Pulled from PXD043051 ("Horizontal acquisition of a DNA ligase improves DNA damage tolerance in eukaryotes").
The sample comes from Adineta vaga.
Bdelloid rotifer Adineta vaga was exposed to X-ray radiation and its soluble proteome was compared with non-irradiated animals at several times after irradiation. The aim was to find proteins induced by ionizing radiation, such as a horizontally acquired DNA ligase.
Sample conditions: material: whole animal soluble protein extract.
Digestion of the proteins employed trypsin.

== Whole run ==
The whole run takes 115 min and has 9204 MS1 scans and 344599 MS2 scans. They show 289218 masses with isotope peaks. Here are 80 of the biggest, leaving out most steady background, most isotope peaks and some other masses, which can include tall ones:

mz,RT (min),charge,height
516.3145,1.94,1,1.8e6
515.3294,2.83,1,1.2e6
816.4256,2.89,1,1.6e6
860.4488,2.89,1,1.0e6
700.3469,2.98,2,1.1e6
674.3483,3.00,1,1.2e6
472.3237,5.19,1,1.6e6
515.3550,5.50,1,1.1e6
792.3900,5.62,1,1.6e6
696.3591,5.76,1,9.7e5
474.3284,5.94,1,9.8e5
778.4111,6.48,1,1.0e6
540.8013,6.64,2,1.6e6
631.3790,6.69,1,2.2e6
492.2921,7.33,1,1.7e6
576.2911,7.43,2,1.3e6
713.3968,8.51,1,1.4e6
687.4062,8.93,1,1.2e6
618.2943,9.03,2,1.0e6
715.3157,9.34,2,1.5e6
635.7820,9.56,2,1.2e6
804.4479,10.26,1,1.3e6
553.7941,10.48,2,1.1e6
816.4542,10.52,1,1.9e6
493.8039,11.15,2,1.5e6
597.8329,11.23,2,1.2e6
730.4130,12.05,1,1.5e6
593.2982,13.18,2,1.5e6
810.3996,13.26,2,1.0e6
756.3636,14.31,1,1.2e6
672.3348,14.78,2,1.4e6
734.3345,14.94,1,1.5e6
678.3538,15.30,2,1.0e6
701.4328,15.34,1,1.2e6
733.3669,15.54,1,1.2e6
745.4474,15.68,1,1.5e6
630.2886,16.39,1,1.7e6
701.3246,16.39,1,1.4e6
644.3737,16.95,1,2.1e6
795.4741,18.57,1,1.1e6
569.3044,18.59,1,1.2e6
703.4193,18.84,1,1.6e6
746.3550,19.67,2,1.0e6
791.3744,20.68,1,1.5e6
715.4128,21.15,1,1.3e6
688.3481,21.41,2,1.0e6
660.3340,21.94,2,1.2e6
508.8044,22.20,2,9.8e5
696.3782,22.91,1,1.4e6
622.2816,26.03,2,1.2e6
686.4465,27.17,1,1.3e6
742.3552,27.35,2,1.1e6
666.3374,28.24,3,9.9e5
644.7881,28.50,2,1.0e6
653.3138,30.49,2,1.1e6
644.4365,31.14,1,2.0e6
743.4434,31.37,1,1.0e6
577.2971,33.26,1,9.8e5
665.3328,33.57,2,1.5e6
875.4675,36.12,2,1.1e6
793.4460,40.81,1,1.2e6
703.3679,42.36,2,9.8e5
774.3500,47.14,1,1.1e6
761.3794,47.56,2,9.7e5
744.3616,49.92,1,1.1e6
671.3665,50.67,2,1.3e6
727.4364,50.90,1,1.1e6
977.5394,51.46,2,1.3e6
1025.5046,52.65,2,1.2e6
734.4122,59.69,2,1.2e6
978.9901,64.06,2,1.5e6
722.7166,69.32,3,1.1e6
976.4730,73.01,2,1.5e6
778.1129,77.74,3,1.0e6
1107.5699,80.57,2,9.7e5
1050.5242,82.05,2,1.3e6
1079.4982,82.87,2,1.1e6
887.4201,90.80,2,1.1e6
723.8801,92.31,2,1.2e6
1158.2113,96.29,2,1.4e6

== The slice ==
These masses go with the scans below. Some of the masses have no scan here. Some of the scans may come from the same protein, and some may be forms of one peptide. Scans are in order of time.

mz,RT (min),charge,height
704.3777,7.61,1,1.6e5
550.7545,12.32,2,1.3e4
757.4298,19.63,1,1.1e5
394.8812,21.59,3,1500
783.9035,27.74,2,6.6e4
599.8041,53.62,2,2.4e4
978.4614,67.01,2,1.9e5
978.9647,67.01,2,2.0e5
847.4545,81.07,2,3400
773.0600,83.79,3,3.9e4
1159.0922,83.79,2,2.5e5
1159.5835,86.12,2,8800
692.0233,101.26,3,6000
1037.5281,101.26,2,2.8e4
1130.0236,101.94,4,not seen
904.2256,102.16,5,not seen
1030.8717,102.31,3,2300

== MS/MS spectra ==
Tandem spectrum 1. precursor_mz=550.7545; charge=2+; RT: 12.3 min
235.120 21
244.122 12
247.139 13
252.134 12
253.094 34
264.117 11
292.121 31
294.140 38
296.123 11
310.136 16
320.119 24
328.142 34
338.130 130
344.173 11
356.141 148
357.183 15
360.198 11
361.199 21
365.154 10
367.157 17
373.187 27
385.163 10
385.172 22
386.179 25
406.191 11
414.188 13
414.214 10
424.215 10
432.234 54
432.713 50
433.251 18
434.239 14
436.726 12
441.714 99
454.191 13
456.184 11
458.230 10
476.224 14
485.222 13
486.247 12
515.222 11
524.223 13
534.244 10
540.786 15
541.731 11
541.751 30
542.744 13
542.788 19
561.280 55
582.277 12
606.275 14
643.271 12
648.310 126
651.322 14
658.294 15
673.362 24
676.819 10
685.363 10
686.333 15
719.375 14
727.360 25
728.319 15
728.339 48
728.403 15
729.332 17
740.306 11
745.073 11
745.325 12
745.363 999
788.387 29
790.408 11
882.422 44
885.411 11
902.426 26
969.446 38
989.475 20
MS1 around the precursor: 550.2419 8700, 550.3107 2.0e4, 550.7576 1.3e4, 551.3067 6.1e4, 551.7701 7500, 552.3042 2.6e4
Best candidate: MSHPSEAWR
Match confidence: very high
Peak labels:
361.199  y2
432.234  y3
561.280  y4
648.310  y5
745.363  y6
373.187  y6 2+
882.422  y7
441.714  y7 2+
969.446  y8
485.222  y8 2+
356.141  b3
740.306  b7
344.173  y2-NH3
727.360  y6-H2O
728.339  y6-NH3
432.713  y7-H2O 2+
476.224  y8-H2O 2+
338.130  b3-H2O
328.142  a3
541.751  prec-H2O 2+
235.120  HP internal
385.172  PSEA internal

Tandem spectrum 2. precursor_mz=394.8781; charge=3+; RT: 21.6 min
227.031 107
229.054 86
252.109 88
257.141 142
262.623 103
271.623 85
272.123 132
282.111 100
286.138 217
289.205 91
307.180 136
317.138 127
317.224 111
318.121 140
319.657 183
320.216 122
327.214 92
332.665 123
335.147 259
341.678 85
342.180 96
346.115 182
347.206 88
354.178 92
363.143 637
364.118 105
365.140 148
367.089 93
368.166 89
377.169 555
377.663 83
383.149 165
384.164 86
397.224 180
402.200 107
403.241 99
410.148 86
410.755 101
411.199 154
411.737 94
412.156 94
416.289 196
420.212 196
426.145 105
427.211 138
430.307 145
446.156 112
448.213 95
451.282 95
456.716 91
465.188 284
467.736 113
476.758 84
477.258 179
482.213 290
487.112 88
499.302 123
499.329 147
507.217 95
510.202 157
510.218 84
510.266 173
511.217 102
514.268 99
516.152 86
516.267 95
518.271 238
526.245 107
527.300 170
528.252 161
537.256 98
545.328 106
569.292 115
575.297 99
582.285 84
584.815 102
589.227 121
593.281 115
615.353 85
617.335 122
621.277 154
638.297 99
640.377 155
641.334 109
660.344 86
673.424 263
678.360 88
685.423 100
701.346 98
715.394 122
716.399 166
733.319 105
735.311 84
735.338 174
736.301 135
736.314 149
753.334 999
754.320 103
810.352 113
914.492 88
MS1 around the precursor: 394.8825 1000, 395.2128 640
Best candidate: none found

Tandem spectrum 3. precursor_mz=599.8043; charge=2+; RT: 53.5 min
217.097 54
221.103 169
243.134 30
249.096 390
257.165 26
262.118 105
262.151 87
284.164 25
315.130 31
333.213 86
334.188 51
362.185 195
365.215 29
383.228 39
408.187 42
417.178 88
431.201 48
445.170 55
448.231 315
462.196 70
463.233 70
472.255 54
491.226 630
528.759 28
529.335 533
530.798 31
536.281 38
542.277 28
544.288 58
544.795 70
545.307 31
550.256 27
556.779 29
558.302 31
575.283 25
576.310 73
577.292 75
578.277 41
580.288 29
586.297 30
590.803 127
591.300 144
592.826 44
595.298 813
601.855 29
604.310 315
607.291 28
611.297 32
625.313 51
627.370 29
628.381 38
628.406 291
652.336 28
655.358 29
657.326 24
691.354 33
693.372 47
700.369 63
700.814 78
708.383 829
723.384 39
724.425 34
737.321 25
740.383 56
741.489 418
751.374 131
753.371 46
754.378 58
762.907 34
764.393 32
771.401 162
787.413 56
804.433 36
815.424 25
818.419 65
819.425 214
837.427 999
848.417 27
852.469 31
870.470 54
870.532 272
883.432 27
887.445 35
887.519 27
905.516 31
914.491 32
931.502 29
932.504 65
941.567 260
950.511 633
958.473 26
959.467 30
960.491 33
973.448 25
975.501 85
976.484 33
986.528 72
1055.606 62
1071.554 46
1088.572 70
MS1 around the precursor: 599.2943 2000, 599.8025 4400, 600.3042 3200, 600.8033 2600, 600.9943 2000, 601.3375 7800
Best candidate: [Glu->pyro-Glu]-EHLELFWSR
Match confidence: high
Peak labels:
262.151  y2
448.231  y3
595.298  y4
708.383  y5
837.427  y6
950.511  y7
544.288  y8 2+
249.096  b2
362.185  b3
491.226  b4
604.310  b5
751.374  b6
431.201  y3-NH3
577.292  y4-H2O
578.277  y4-NH3
691.354  y5-NH3
932.504  y7-H2O
586.297  b5-H2O
221.103  a2
334.188  a3
463.233  a4
723.384  a6
590.803  prec-H2O 2+
243.134  LE internal
591.300  prec-H2O 2+ isotope

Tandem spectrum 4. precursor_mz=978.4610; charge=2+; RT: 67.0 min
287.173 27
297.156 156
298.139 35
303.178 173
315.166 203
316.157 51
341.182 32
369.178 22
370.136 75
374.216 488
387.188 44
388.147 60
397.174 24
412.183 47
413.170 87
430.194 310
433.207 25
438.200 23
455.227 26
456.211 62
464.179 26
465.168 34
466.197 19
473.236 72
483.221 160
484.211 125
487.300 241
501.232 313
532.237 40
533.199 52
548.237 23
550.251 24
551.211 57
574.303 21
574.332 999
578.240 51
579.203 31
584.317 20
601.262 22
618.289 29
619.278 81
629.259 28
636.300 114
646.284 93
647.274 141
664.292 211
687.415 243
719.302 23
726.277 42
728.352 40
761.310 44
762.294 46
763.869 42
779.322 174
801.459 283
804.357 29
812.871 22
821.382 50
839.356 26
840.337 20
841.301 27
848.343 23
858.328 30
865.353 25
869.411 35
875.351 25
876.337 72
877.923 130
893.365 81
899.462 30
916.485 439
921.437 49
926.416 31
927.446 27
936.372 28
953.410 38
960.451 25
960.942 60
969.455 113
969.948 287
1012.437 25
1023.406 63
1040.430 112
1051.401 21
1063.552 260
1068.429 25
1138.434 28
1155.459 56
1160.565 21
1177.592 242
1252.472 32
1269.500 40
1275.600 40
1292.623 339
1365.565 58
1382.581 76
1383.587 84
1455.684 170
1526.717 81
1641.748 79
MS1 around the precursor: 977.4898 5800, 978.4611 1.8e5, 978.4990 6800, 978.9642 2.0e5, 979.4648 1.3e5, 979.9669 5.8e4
Best candidate: NSIDAYDNFDNISLAQR
Match confidence: very high
Peak labels:
303.178  y2
374.216  y3
487.300  y4
574.332  y5
687.415  y6
801.459  y7
916.485  y8
1063.552  y9
1177.592  y10
1292.623  y11
1455.684  y12
728.352  y12 2+
1526.717  y13
763.869  y13 2+
1641.748  y14
821.382  y14 2+
877.923  y15 2+
921.437  y16 2+
315.166  b3
430.194  b4
501.232  b5
664.292  b6
779.322  b7
893.365  b8
1040.430  b9
1155.459  b10
1269.500  b11
1382.581  b12
899.462  y8-NH3
1160.565  y10-NH3
1275.600  y11-NH3
812.871  y14-NH3 2+
869.411  y15-NH3 2+
297.156  b3-H2O
298.139  b3-NH3
412.183  b4-H2O
413.170  b4-NH3
483.221  b5-H2O
646.284  b6-H2O
647.274  b6-NH3
761.310  b7-H2O
762.294  b7-NH3
875.351  b8-H2O
876.337  b8-NH3
1023.406  b9-NH3
1138.434  b10-NH3
1252.472  b11-NH3
1365.565  b12-NH3
287.173  a3
473.236  a5
636.300  a6
1012.437  a9
969.455  prec-H2O 2+
969.948  prec-NH3 2+
387.188  SIDA internal
464.179  AYDN internal
1383.587  b12 isotope

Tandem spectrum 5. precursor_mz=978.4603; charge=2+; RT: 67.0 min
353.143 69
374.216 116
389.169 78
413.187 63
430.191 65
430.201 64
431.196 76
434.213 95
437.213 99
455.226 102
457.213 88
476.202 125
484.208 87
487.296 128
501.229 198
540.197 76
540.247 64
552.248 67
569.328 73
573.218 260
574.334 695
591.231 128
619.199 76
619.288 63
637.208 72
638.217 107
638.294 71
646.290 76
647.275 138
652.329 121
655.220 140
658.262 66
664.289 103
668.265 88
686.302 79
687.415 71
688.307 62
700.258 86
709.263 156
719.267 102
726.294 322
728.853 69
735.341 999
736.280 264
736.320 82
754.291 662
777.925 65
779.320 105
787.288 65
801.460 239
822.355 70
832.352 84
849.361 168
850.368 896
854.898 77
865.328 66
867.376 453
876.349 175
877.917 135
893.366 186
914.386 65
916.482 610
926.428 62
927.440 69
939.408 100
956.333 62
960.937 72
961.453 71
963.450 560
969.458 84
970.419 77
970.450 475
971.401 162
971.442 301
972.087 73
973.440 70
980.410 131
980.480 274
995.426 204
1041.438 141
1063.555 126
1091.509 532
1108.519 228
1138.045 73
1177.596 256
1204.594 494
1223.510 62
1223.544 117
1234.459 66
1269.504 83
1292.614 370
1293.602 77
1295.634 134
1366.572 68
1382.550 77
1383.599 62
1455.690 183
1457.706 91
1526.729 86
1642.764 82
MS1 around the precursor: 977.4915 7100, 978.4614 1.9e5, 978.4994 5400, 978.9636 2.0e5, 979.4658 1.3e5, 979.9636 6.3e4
The same precursor as scan 4 and at about the same time. The peaks in common include that scan's y7, y8, y9, y10, y11, y12, y13 and y15 2+.
Best candidate: NSIDAYDNFDNISLAQR
Match confidence: very high
Peak labels:
374.216  y3
487.296  y4
574.334  y5
687.415  y6
801.460  y7
916.482  y8
1063.555  y9
1177.596  y10
1292.614  y11
1455.690  y12
1526.729  y13
877.917  y15 2+
430.191  b4
501.229  b5
664.289  b6
779.320  b7
893.366  b8
1269.504  b11
638.294  y11-NH3 2+
484.208  b5-NH3
646.290  b6-H2O
647.275  b6-NH3
876.349  b8-NH3
969.458  prec-H2O 2+

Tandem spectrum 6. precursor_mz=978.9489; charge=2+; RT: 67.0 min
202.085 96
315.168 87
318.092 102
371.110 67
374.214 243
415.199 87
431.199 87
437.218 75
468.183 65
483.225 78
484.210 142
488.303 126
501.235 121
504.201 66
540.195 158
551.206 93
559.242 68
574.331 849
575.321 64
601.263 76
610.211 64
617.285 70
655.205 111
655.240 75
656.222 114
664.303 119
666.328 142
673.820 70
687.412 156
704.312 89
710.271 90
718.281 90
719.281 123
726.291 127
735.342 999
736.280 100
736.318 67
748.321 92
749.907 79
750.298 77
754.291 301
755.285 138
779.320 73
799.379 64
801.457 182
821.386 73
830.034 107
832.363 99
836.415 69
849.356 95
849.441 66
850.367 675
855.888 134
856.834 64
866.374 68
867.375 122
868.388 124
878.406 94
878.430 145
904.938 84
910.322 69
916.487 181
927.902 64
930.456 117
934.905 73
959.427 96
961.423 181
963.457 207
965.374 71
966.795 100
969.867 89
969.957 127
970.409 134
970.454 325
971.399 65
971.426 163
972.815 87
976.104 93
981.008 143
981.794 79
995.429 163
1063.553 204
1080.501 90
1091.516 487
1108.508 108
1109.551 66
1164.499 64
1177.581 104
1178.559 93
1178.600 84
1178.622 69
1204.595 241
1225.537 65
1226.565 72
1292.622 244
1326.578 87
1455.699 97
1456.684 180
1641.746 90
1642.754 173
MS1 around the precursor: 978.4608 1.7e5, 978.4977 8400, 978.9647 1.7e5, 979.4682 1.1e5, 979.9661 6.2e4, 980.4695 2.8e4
Best candidate: NSIDAYDNFDNISLAQR selected as M+1
Match confidence: low
Not ruled out: NSIDAYDN[Deamidated]FDNISLAQR - very low
A deamidated peptide is hard to tell from a heavier isotope of the unmodified one.
Peak labels (best match):
374.214  y3
574.331  y5
687.412  y6
801.457  y7
916.487  y8
1063.553  y9
1177.581  y10
1292.622  y11
1455.699  y12
1641.746  y14
821.386  y14 2+
202.085  b2
315.168  b3
501.235  b5
664.303  b6
779.320  b7
483.225  b5-H2O
484.210  b5-NH3
969.957  prec-NH3 2+
970.454  prec-NH3 2+ isotope
1642.754  y14 isotope

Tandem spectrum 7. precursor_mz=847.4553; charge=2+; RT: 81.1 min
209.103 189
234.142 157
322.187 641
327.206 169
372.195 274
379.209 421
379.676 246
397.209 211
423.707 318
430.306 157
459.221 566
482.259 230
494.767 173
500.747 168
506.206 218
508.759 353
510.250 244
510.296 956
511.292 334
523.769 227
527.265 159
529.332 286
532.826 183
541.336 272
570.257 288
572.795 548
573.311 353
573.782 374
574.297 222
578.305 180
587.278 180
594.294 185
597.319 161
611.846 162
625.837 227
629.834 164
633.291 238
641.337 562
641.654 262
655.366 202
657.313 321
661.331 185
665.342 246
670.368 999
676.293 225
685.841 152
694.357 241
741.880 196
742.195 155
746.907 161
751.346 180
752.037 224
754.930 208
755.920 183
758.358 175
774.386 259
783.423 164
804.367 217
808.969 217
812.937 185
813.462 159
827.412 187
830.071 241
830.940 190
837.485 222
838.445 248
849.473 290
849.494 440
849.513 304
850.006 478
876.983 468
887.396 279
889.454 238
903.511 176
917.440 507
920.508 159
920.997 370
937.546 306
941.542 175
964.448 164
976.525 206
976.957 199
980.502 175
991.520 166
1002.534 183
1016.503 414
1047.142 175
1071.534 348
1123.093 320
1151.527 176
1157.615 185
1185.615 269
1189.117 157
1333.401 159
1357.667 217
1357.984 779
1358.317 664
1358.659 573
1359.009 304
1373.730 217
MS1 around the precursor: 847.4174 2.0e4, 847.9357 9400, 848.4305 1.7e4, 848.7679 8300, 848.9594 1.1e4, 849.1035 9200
Best candidate: AHIGMFTELAILYSK
Match confidence: very high
Peak labels:
234.142  y2
397.209  y3
510.296  y4
209.103  b2
322.187  b3
379.209  b4
510.250  b5
657.313  b6
758.358  b7
887.396  b8
500.747  b9 2+
1071.534  b10
774.386  b14 2+
527.265  b10-H2O 2+
838.445  prec-H2O 2+

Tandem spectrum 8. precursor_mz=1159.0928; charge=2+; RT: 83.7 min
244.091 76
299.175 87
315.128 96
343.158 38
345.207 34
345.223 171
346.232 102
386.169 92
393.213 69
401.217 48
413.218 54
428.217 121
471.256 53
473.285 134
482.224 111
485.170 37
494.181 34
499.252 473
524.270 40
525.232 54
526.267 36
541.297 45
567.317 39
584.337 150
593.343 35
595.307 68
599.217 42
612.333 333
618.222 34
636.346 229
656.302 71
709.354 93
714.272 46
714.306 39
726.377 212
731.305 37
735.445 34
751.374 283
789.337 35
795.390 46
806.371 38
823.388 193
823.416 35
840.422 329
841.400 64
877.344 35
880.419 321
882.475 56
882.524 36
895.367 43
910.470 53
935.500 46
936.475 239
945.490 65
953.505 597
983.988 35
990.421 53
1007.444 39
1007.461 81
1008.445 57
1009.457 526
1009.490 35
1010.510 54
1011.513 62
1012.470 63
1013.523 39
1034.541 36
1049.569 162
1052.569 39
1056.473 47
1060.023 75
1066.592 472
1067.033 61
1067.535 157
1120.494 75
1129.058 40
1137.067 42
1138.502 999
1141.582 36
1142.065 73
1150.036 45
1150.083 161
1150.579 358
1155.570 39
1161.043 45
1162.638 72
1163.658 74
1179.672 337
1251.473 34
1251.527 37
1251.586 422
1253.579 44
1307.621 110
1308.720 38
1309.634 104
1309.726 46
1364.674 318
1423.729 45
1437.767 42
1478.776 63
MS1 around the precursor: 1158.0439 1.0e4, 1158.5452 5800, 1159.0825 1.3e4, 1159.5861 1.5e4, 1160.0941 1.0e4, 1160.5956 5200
Best candidate: AINEALNNLLIEEEDYQGLR
Match confidence: very high
Peak labels:
345.223  y3
473.285  y4
636.346  y5
751.374  y6
880.419  y7
1009.457  y8
1138.502  y9
1251.586  y10
1364.674  y11
945.490  y16 2+
1067.033  y18 2+
299.175  b3
428.217  b4
499.252  b5
612.333  b6
726.377  b7
840.422  b8
953.505  b9
1066.592  b10
1179.672  b11
1308.720  b12
1437.767  b13
1120.494  y9-H2O
482.224  b5-NH3
595.307  b6-NH3
709.354  b7-NH3
823.388  b8-NH3
935.500  b9-H2O
936.475  b9-NH3
1049.569  b10-NH3
1162.638  b11-NH3
471.256  a5
584.337  a6
1150.083  prec-H2O 2+
1150.579  prec-NH3 2+
315.128  NEA internal
413.218  ALNN internal
1309.726  b12 isotope

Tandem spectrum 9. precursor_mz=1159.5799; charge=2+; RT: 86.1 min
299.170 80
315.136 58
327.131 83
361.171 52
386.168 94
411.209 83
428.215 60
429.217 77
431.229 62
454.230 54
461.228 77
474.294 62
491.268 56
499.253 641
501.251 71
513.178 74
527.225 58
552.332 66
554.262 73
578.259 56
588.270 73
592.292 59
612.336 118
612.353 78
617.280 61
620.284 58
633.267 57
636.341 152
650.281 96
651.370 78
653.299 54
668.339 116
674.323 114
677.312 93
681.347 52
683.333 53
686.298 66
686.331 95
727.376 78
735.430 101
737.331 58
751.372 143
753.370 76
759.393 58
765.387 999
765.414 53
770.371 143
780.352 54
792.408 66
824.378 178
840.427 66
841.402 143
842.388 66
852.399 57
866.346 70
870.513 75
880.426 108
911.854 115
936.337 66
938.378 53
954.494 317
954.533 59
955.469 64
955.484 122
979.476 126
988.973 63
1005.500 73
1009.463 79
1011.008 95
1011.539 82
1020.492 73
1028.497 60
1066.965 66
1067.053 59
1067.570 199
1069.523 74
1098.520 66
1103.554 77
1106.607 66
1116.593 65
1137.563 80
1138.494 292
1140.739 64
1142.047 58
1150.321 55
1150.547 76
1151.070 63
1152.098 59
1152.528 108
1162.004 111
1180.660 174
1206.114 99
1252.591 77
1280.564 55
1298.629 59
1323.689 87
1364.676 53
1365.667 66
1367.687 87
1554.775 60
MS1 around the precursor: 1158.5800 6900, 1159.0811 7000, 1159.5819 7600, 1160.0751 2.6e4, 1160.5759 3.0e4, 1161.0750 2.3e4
Against scan 8, the neutral mass is about 0.97 Da heavier. Shared peaks include scan 8's b5, b6, y5, y6, y7, y8, y9 and y11. Shifted by that mass: scan 8's b8 to 841.402, b9 to 954.494, b10 to 1067.570, b11 to 1180.660.
Best candidate: AINEALNN[Deamidated]LLIEEEDYQGLR
Match confidence: low
Not ruled out: AINEALN[Deamidated]NLLIEEEDYQGLR - low
The site of the modification is ambiguous.
Peak labels (best match):
636.341  y5
751.372  y6
880.426  y7
1009.463  y8
1138.494  y9
1364.676  y11
299.170  b3
428.215  b4
499.253  b5
612.336  b6
841.402  b8
954.494  b9
1067.570  b10
1180.660  b11
617.280  y10-H2O 2+
674.323  y11-NH3 2+
824.378  b8-NH3
1151.070  prec-NH3 2+

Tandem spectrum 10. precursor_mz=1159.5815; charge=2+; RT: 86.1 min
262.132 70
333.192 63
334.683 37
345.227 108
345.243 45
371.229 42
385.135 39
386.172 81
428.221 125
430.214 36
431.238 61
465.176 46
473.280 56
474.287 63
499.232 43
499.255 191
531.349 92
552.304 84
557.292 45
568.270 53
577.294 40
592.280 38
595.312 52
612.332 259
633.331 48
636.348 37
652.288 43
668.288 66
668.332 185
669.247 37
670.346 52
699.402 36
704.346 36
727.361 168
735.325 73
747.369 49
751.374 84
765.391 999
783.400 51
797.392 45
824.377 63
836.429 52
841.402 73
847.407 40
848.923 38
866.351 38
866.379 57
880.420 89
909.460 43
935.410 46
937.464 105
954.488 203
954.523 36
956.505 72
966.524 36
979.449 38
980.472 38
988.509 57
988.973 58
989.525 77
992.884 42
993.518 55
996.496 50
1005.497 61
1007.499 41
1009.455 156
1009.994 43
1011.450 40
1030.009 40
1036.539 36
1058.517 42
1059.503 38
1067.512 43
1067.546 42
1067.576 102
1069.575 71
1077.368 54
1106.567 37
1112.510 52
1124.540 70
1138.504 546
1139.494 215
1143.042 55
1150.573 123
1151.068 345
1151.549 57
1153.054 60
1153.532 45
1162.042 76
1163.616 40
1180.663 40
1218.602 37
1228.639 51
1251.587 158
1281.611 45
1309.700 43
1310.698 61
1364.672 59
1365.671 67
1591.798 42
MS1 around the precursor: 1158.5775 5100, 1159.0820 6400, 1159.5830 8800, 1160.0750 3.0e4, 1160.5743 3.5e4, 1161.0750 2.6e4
Relative to scan 8, the neutral mass is about 0.98 Da heavier. Recurring here: scan 8's y4, y5, y6, y7, y8, y9, y10 and y11. Shifted by that mass: that scan's b7 to 727.361, b8 to 841.402, b9 to 954.488, b10 to 1067.576, b11 to 1180.663.
Best candidate: AINEALN[Deamidated]NLLIEEEDYQGLR
Match confidence: very high
Peak labels:
345.227  y3
473.280  y4
636.348  y5
751.374  y6
880.420  y7
1009.455  y8
1138.504  y9
1251.587  y10
1364.672  y11
1591.798  y13
1067.512  y18 2+
428.221  b4
499.255  b5
612.332  b6
727.361  b7
841.402  b8
954.488  b9
1067.576  b10
1180.663  b11
1309.700  b12
1058.517  y18-H2O 2+
595.312  b6-NH3
824.377  b8-NH3
937.464  b9-NH3
1163.616  b11-NH3
1150.573  prec-H2O 2+
1151.068  prec-NH3 2+
1310.698  b12 isotope
1365.671  y11 isotope

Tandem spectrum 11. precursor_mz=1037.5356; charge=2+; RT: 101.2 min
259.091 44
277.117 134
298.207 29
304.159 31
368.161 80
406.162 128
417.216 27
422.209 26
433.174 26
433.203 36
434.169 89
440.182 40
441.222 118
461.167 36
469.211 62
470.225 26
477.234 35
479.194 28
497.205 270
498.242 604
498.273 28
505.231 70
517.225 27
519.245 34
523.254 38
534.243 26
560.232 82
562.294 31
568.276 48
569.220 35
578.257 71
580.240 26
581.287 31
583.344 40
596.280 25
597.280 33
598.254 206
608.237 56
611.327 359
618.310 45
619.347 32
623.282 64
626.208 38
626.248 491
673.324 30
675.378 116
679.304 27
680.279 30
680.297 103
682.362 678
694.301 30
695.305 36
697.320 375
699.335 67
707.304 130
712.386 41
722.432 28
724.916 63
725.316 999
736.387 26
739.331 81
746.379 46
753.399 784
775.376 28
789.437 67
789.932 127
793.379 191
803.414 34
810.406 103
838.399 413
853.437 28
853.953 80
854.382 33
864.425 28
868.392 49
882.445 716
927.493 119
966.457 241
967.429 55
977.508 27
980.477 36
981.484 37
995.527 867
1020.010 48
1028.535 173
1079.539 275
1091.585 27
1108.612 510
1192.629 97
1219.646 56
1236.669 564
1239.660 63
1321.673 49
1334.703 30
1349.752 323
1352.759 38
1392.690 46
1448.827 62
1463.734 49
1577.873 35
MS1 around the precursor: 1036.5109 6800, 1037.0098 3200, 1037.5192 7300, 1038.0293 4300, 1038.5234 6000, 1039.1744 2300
Best candidate: GYFEEVIQLLEAALGHER
Match confidence: very high
Peak labels:
304.159  y2
441.222  y3
498.242  y4
611.327  y5
682.362  y6
753.399  y7
882.445  y8
995.527  y9
498.273  y9 2+
1108.612  y10
1236.669  y11
1349.752  y12
675.378  y12 2+
1448.827  y13
724.916  y13 2+
1577.873  y14
789.437  y14 2+
853.953  y15 2+
927.493  y16 2+
368.161  b3
497.205  b4
626.248  b5
725.316  b6
838.399  b7
966.457  b8
1079.539  b9
1192.629  b10
1321.673  b11
1392.690  b12
1463.734  b13
864.425  y8-H2O
977.508  y9-H2O
1091.585  y10-NH3
1219.646  y11-NH3
479.194  b4-H2O
608.237  b5-H2O
707.304  b6-H2O
469.211  a4
598.254  a5
697.320  a6
810.406  a7
1028.535  prec-H2O 2+
259.091  EE internal
277.117  FE internal
406.162  FEE internal
440.182  YFE internal
505.231  FEEV internal

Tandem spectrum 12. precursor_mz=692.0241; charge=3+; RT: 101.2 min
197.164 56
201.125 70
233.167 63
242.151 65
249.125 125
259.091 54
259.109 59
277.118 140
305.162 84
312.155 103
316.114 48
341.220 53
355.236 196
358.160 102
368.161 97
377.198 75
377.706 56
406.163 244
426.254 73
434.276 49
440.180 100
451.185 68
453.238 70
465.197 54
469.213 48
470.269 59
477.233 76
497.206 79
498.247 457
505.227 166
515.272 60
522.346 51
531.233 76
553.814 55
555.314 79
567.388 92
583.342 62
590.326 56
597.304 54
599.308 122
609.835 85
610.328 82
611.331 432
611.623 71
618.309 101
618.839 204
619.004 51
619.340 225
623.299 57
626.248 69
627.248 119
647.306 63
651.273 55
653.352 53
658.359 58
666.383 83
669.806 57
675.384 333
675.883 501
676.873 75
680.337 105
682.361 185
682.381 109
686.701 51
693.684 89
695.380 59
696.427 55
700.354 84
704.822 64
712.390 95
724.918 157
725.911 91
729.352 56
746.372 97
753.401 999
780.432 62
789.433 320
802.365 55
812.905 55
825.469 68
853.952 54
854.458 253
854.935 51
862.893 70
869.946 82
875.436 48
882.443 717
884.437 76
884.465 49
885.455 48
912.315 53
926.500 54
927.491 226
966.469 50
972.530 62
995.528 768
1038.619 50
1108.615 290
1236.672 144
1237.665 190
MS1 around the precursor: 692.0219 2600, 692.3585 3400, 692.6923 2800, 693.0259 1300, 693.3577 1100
Same neutral mass as scan 11, at another charge and at about the same time. Recurring here: that scan's y9, y10, y11, y12 2+, y13 2+, y14 2+, y15 2+ and y16 2+.
Best candidate: GYFEEVIQLLEAALGHER
Match confidence: very high
Peak labels:
498.247  y4
611.331  y5
682.361  y6
753.401  y7
377.198  y7 2+
882.443  y8
995.528  y9
1108.615  y10
1236.672  y11
618.839  y11 2+
675.384  y12 2+
724.918  y13 2+
789.433  y14 2+
853.952  y15 2+
927.491  y16 2+
368.161  b3
497.206  b4
626.248  b5
966.469  b8
609.835  y11-H2O 2+
610.328  y11-NH3 2+
666.383  y12-H2O 2+
780.432  y14-H2O 2+
242.151  IQ internal
249.125  FE-CO internal
259.091  EE internal
259.109  FE-H2O internal
277.118  FE internal
341.220  VIQ internal
355.236  IQL internal
358.160  EEV internal
406.163  FEE internal
440.180  YFE internal
505.227  FEEV internal
619.340  y11 2+ isotope
675.883  y12 2+ isotope
1237.665  y11 isotope

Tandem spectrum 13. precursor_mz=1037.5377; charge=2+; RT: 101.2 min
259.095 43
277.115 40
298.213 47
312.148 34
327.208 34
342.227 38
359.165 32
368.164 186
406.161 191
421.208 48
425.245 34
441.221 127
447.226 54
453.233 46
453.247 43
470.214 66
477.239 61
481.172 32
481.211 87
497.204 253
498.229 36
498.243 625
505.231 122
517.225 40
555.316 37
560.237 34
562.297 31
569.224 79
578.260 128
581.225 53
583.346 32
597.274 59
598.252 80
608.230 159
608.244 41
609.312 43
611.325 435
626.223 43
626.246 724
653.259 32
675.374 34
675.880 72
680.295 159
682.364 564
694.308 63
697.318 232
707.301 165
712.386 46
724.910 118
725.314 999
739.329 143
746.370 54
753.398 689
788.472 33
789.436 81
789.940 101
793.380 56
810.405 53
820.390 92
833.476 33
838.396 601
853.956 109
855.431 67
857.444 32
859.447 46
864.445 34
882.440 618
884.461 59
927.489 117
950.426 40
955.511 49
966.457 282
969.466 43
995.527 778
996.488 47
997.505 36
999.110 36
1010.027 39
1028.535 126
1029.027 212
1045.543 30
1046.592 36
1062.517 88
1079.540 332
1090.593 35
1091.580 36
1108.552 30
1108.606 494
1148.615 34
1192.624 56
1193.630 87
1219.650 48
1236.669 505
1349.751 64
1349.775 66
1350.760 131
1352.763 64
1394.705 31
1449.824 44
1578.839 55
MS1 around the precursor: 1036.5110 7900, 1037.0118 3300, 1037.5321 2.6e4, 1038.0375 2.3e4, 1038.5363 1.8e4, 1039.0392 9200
The same precursor as scan 11 and at about the same time. Shared peaks include scan 11's y10, y11, y12, y12 2+, y13 2+, y14 2+, y15 2+ and y16 2+.
Best candidate: GYFEEVIQLLEAALGHER
Match confidence: very high
Peak labels:
441.221  y3
498.243  y4
611.325  y5
682.364  y6
753.398  y7
882.440  y8
995.527  y9
1108.606  y10
1236.669  y11
1349.751  y12
675.374  y12 2+
724.910  y13 2+
789.436  y14 2+
853.956  y15 2+
927.489  y16 2+
368.164  b3
497.204  b4
626.246  b5
725.314  b6
838.396  b7
966.457  b8
1079.540  b9
1192.624  b10
481.211  y4-NH3
1090.593  y10-H2O
1091.580  y10-NH3
1219.650  y11-NH3
608.230  b5-H2O
707.301  b6-H2O
820.390  b7-H2O
1062.517  b9-NH3
598.252  a5
697.318  a6
810.405  a7
1028.535  prec-H2O 2+
1029.027  prec-NH3 2+
259.095  EE internal
406.161  FEE internal
505.231  FEEV internal
569.224  YFEE internal
789.940  y14 2+ isotope

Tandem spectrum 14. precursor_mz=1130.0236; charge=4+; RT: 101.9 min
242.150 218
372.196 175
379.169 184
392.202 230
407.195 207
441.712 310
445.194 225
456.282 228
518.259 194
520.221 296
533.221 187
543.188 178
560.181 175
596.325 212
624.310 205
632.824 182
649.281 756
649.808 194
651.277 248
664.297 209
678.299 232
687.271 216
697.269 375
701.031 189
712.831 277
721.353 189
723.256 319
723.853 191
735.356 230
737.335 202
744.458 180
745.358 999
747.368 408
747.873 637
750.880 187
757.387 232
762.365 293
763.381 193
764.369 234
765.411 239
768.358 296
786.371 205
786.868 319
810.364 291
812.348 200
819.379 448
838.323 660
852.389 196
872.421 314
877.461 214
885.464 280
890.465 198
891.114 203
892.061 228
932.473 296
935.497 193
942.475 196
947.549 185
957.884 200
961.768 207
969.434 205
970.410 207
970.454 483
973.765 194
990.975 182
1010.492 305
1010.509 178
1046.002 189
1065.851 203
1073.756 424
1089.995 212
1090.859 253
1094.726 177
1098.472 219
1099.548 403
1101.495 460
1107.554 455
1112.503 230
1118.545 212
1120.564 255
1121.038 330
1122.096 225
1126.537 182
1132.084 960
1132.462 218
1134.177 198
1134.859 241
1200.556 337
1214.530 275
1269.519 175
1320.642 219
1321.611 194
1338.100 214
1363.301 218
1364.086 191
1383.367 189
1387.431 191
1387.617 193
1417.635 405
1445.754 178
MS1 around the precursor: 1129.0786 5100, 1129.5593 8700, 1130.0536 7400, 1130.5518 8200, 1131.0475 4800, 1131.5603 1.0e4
Best candidate: AC[Carbamidomethyl]EQAHLWSELVFLYDKYEEFDNAILTMMSHPSEAWR
Match confidence: high
Peak labels:
745.358  y6
441.712  y7 2+
872.421  y15 2+
852.389  y21 3+
697.269  b6
712.831  b12 2+
786.371  b13 2+
1046.002  b17 2+
1387.617  b22 2+
543.188  b5-NH3
786.868  b13 2+ isotope

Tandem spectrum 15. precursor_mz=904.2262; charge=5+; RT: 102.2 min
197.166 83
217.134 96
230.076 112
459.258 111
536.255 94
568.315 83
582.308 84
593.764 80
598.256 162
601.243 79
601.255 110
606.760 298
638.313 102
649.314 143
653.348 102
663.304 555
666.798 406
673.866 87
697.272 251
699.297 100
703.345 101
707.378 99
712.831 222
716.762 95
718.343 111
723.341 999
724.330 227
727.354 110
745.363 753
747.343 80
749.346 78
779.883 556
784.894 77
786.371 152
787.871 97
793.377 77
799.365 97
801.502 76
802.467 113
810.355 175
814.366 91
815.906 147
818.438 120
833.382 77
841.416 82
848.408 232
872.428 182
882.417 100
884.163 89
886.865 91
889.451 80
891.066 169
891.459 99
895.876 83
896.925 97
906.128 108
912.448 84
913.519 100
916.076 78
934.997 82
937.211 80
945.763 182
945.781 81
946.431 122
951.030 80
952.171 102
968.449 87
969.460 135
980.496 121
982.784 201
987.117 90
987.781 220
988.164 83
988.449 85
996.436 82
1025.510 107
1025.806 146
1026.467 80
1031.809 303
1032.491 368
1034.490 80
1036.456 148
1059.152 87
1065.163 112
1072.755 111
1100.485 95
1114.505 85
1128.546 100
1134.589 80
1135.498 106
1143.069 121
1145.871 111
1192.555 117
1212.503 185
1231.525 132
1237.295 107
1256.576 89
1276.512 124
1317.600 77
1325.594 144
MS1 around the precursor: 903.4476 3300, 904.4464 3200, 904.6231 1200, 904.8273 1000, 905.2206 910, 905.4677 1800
Same neutral mass as scan 14, in a different charge state and at about the same time. Recurring here: scan 14's b6, b12 2+, b13 2+, y6 and y15 2+.
Best candidate: AC[Carbamidomethyl]EQAHLWSELVFLYDKYEEFDNAILTMMSHPSEAWR
Match confidence: high
Peak labels:
745.363  y6
882.417  y7
969.460  y8
1100.485  y9
1231.525  y10
666.798  y11 2+
723.341  y12 2+
779.883  y13 2+
872.428  y15 2+
982.784  y24 3+
1031.809  y25 3+
697.272  b6
810.355  b7
996.436  b8
1212.503  b10
606.760  b10 2+
1325.594  b11
663.304  b11 2+
712.831  b12 2+
786.371  b13 2+
1256.576  b20 2+
987.117  b24 3+
727.354  y6-H2O
598.256  b10-NH3 2+
230.076  DN internal

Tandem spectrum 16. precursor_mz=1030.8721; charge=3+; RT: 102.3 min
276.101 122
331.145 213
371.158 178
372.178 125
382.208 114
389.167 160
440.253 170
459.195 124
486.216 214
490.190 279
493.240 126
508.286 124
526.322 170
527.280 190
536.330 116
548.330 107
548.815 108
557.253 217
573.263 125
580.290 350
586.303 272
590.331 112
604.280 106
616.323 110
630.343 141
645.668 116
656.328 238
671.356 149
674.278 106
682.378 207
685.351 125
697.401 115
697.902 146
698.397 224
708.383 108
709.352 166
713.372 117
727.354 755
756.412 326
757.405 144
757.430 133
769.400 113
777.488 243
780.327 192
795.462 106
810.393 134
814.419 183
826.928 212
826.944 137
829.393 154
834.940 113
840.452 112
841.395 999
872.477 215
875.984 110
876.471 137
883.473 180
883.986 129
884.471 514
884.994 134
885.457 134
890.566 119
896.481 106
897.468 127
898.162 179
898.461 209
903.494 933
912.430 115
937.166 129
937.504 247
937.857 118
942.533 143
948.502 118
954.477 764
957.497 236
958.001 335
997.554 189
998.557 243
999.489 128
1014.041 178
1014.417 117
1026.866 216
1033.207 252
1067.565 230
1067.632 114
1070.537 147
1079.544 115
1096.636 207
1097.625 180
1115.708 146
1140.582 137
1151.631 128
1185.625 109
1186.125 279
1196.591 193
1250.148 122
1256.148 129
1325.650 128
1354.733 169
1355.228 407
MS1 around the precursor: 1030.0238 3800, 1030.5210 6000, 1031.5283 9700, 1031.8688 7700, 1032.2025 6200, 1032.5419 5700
Best candidate: LAQIC[Carbamidomethyl]GIQIVVQAEELEELINFYQNR
Match confidence: high
Peak labels:
580.290  y4
727.354  y5
841.395  y6
954.477  y7
1067.565  y8
1196.591  y9
1325.650  y10
586.303  b5
756.412  b7
884.471  b8
997.554  b9
1096.636  b10
331.145  IC[Carbamidomethyl]G internal
372.178  EEL internal

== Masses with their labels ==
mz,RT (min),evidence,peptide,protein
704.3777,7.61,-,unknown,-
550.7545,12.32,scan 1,MSHPSEAWR,Clathrin heavy chain (A0A818KBX3)
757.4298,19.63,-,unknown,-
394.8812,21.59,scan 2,unknown,-
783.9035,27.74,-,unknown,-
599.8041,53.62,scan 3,[Glu->pyro-Glu]-EHLELFWSR,Clathrin heavy chain (A0A818KBX3)
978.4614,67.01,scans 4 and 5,NSIDAYDNFDNISLAQR,Clathrin heavy chain (A0A818KBX3)
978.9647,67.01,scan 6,NSIDAYDNFDNISLAQR selected as M+1 (uncertain),Clathrin heavy chain (A0A818KBX3)
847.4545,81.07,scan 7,AHIGMFTELAILYSK,Clathrin heavy chain (A0A818KBX3)
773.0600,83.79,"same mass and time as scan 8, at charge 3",AINEALNNLLIEEEDYQGLR,Clathrin heavy chain (A0A818KBX3)
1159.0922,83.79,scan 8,AINEALNNLLIEEEDYQGLR,Clathrin heavy chain (A0A818KBX3)
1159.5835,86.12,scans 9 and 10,AINEALN[Deamidated]NLLIEEEDYQGLR,Clathrin heavy chain (A0A818KBX3)
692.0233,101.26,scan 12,GYFEEVIQLLEAALGHER,Clathrin heavy chain (A0A818KBX3)
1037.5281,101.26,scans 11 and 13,GYFEEVIQLLEAALGHER,Clathrin heavy chain (A0A818KBX3)
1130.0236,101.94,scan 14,AC[Carbamidomethyl]EQAHLWSELVFLYDKYEEFDNAILTMMSHPSEAWR,Clathrin heavy chain (A0A818KBX3)
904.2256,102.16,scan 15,AC[Carbamidomethyl]EQAHLWSELVFLYDKYEEFDNAILTMMSHPSEAWR,Clathrin heavy chain (A0A818KBX3)
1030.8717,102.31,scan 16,LAQIC[Carbamidomethyl]GIQIVVQAEELEELINFYQNR,Clathrin heavy chain (A0A818KBX3)

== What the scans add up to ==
- Scans 1, 3, 4, 5, 6, 7, 8, 9, 10, 11, 12, 13, 14, 15 and 16: 8 peptides of Clathrin heavy chain (IZO911_LOCUS37828, A0A818KBX3, Adineta steineri). These scans cover residues 1268-1326, 1334-1342, 1351-1387 and 1462-1498 of its 1672 residues.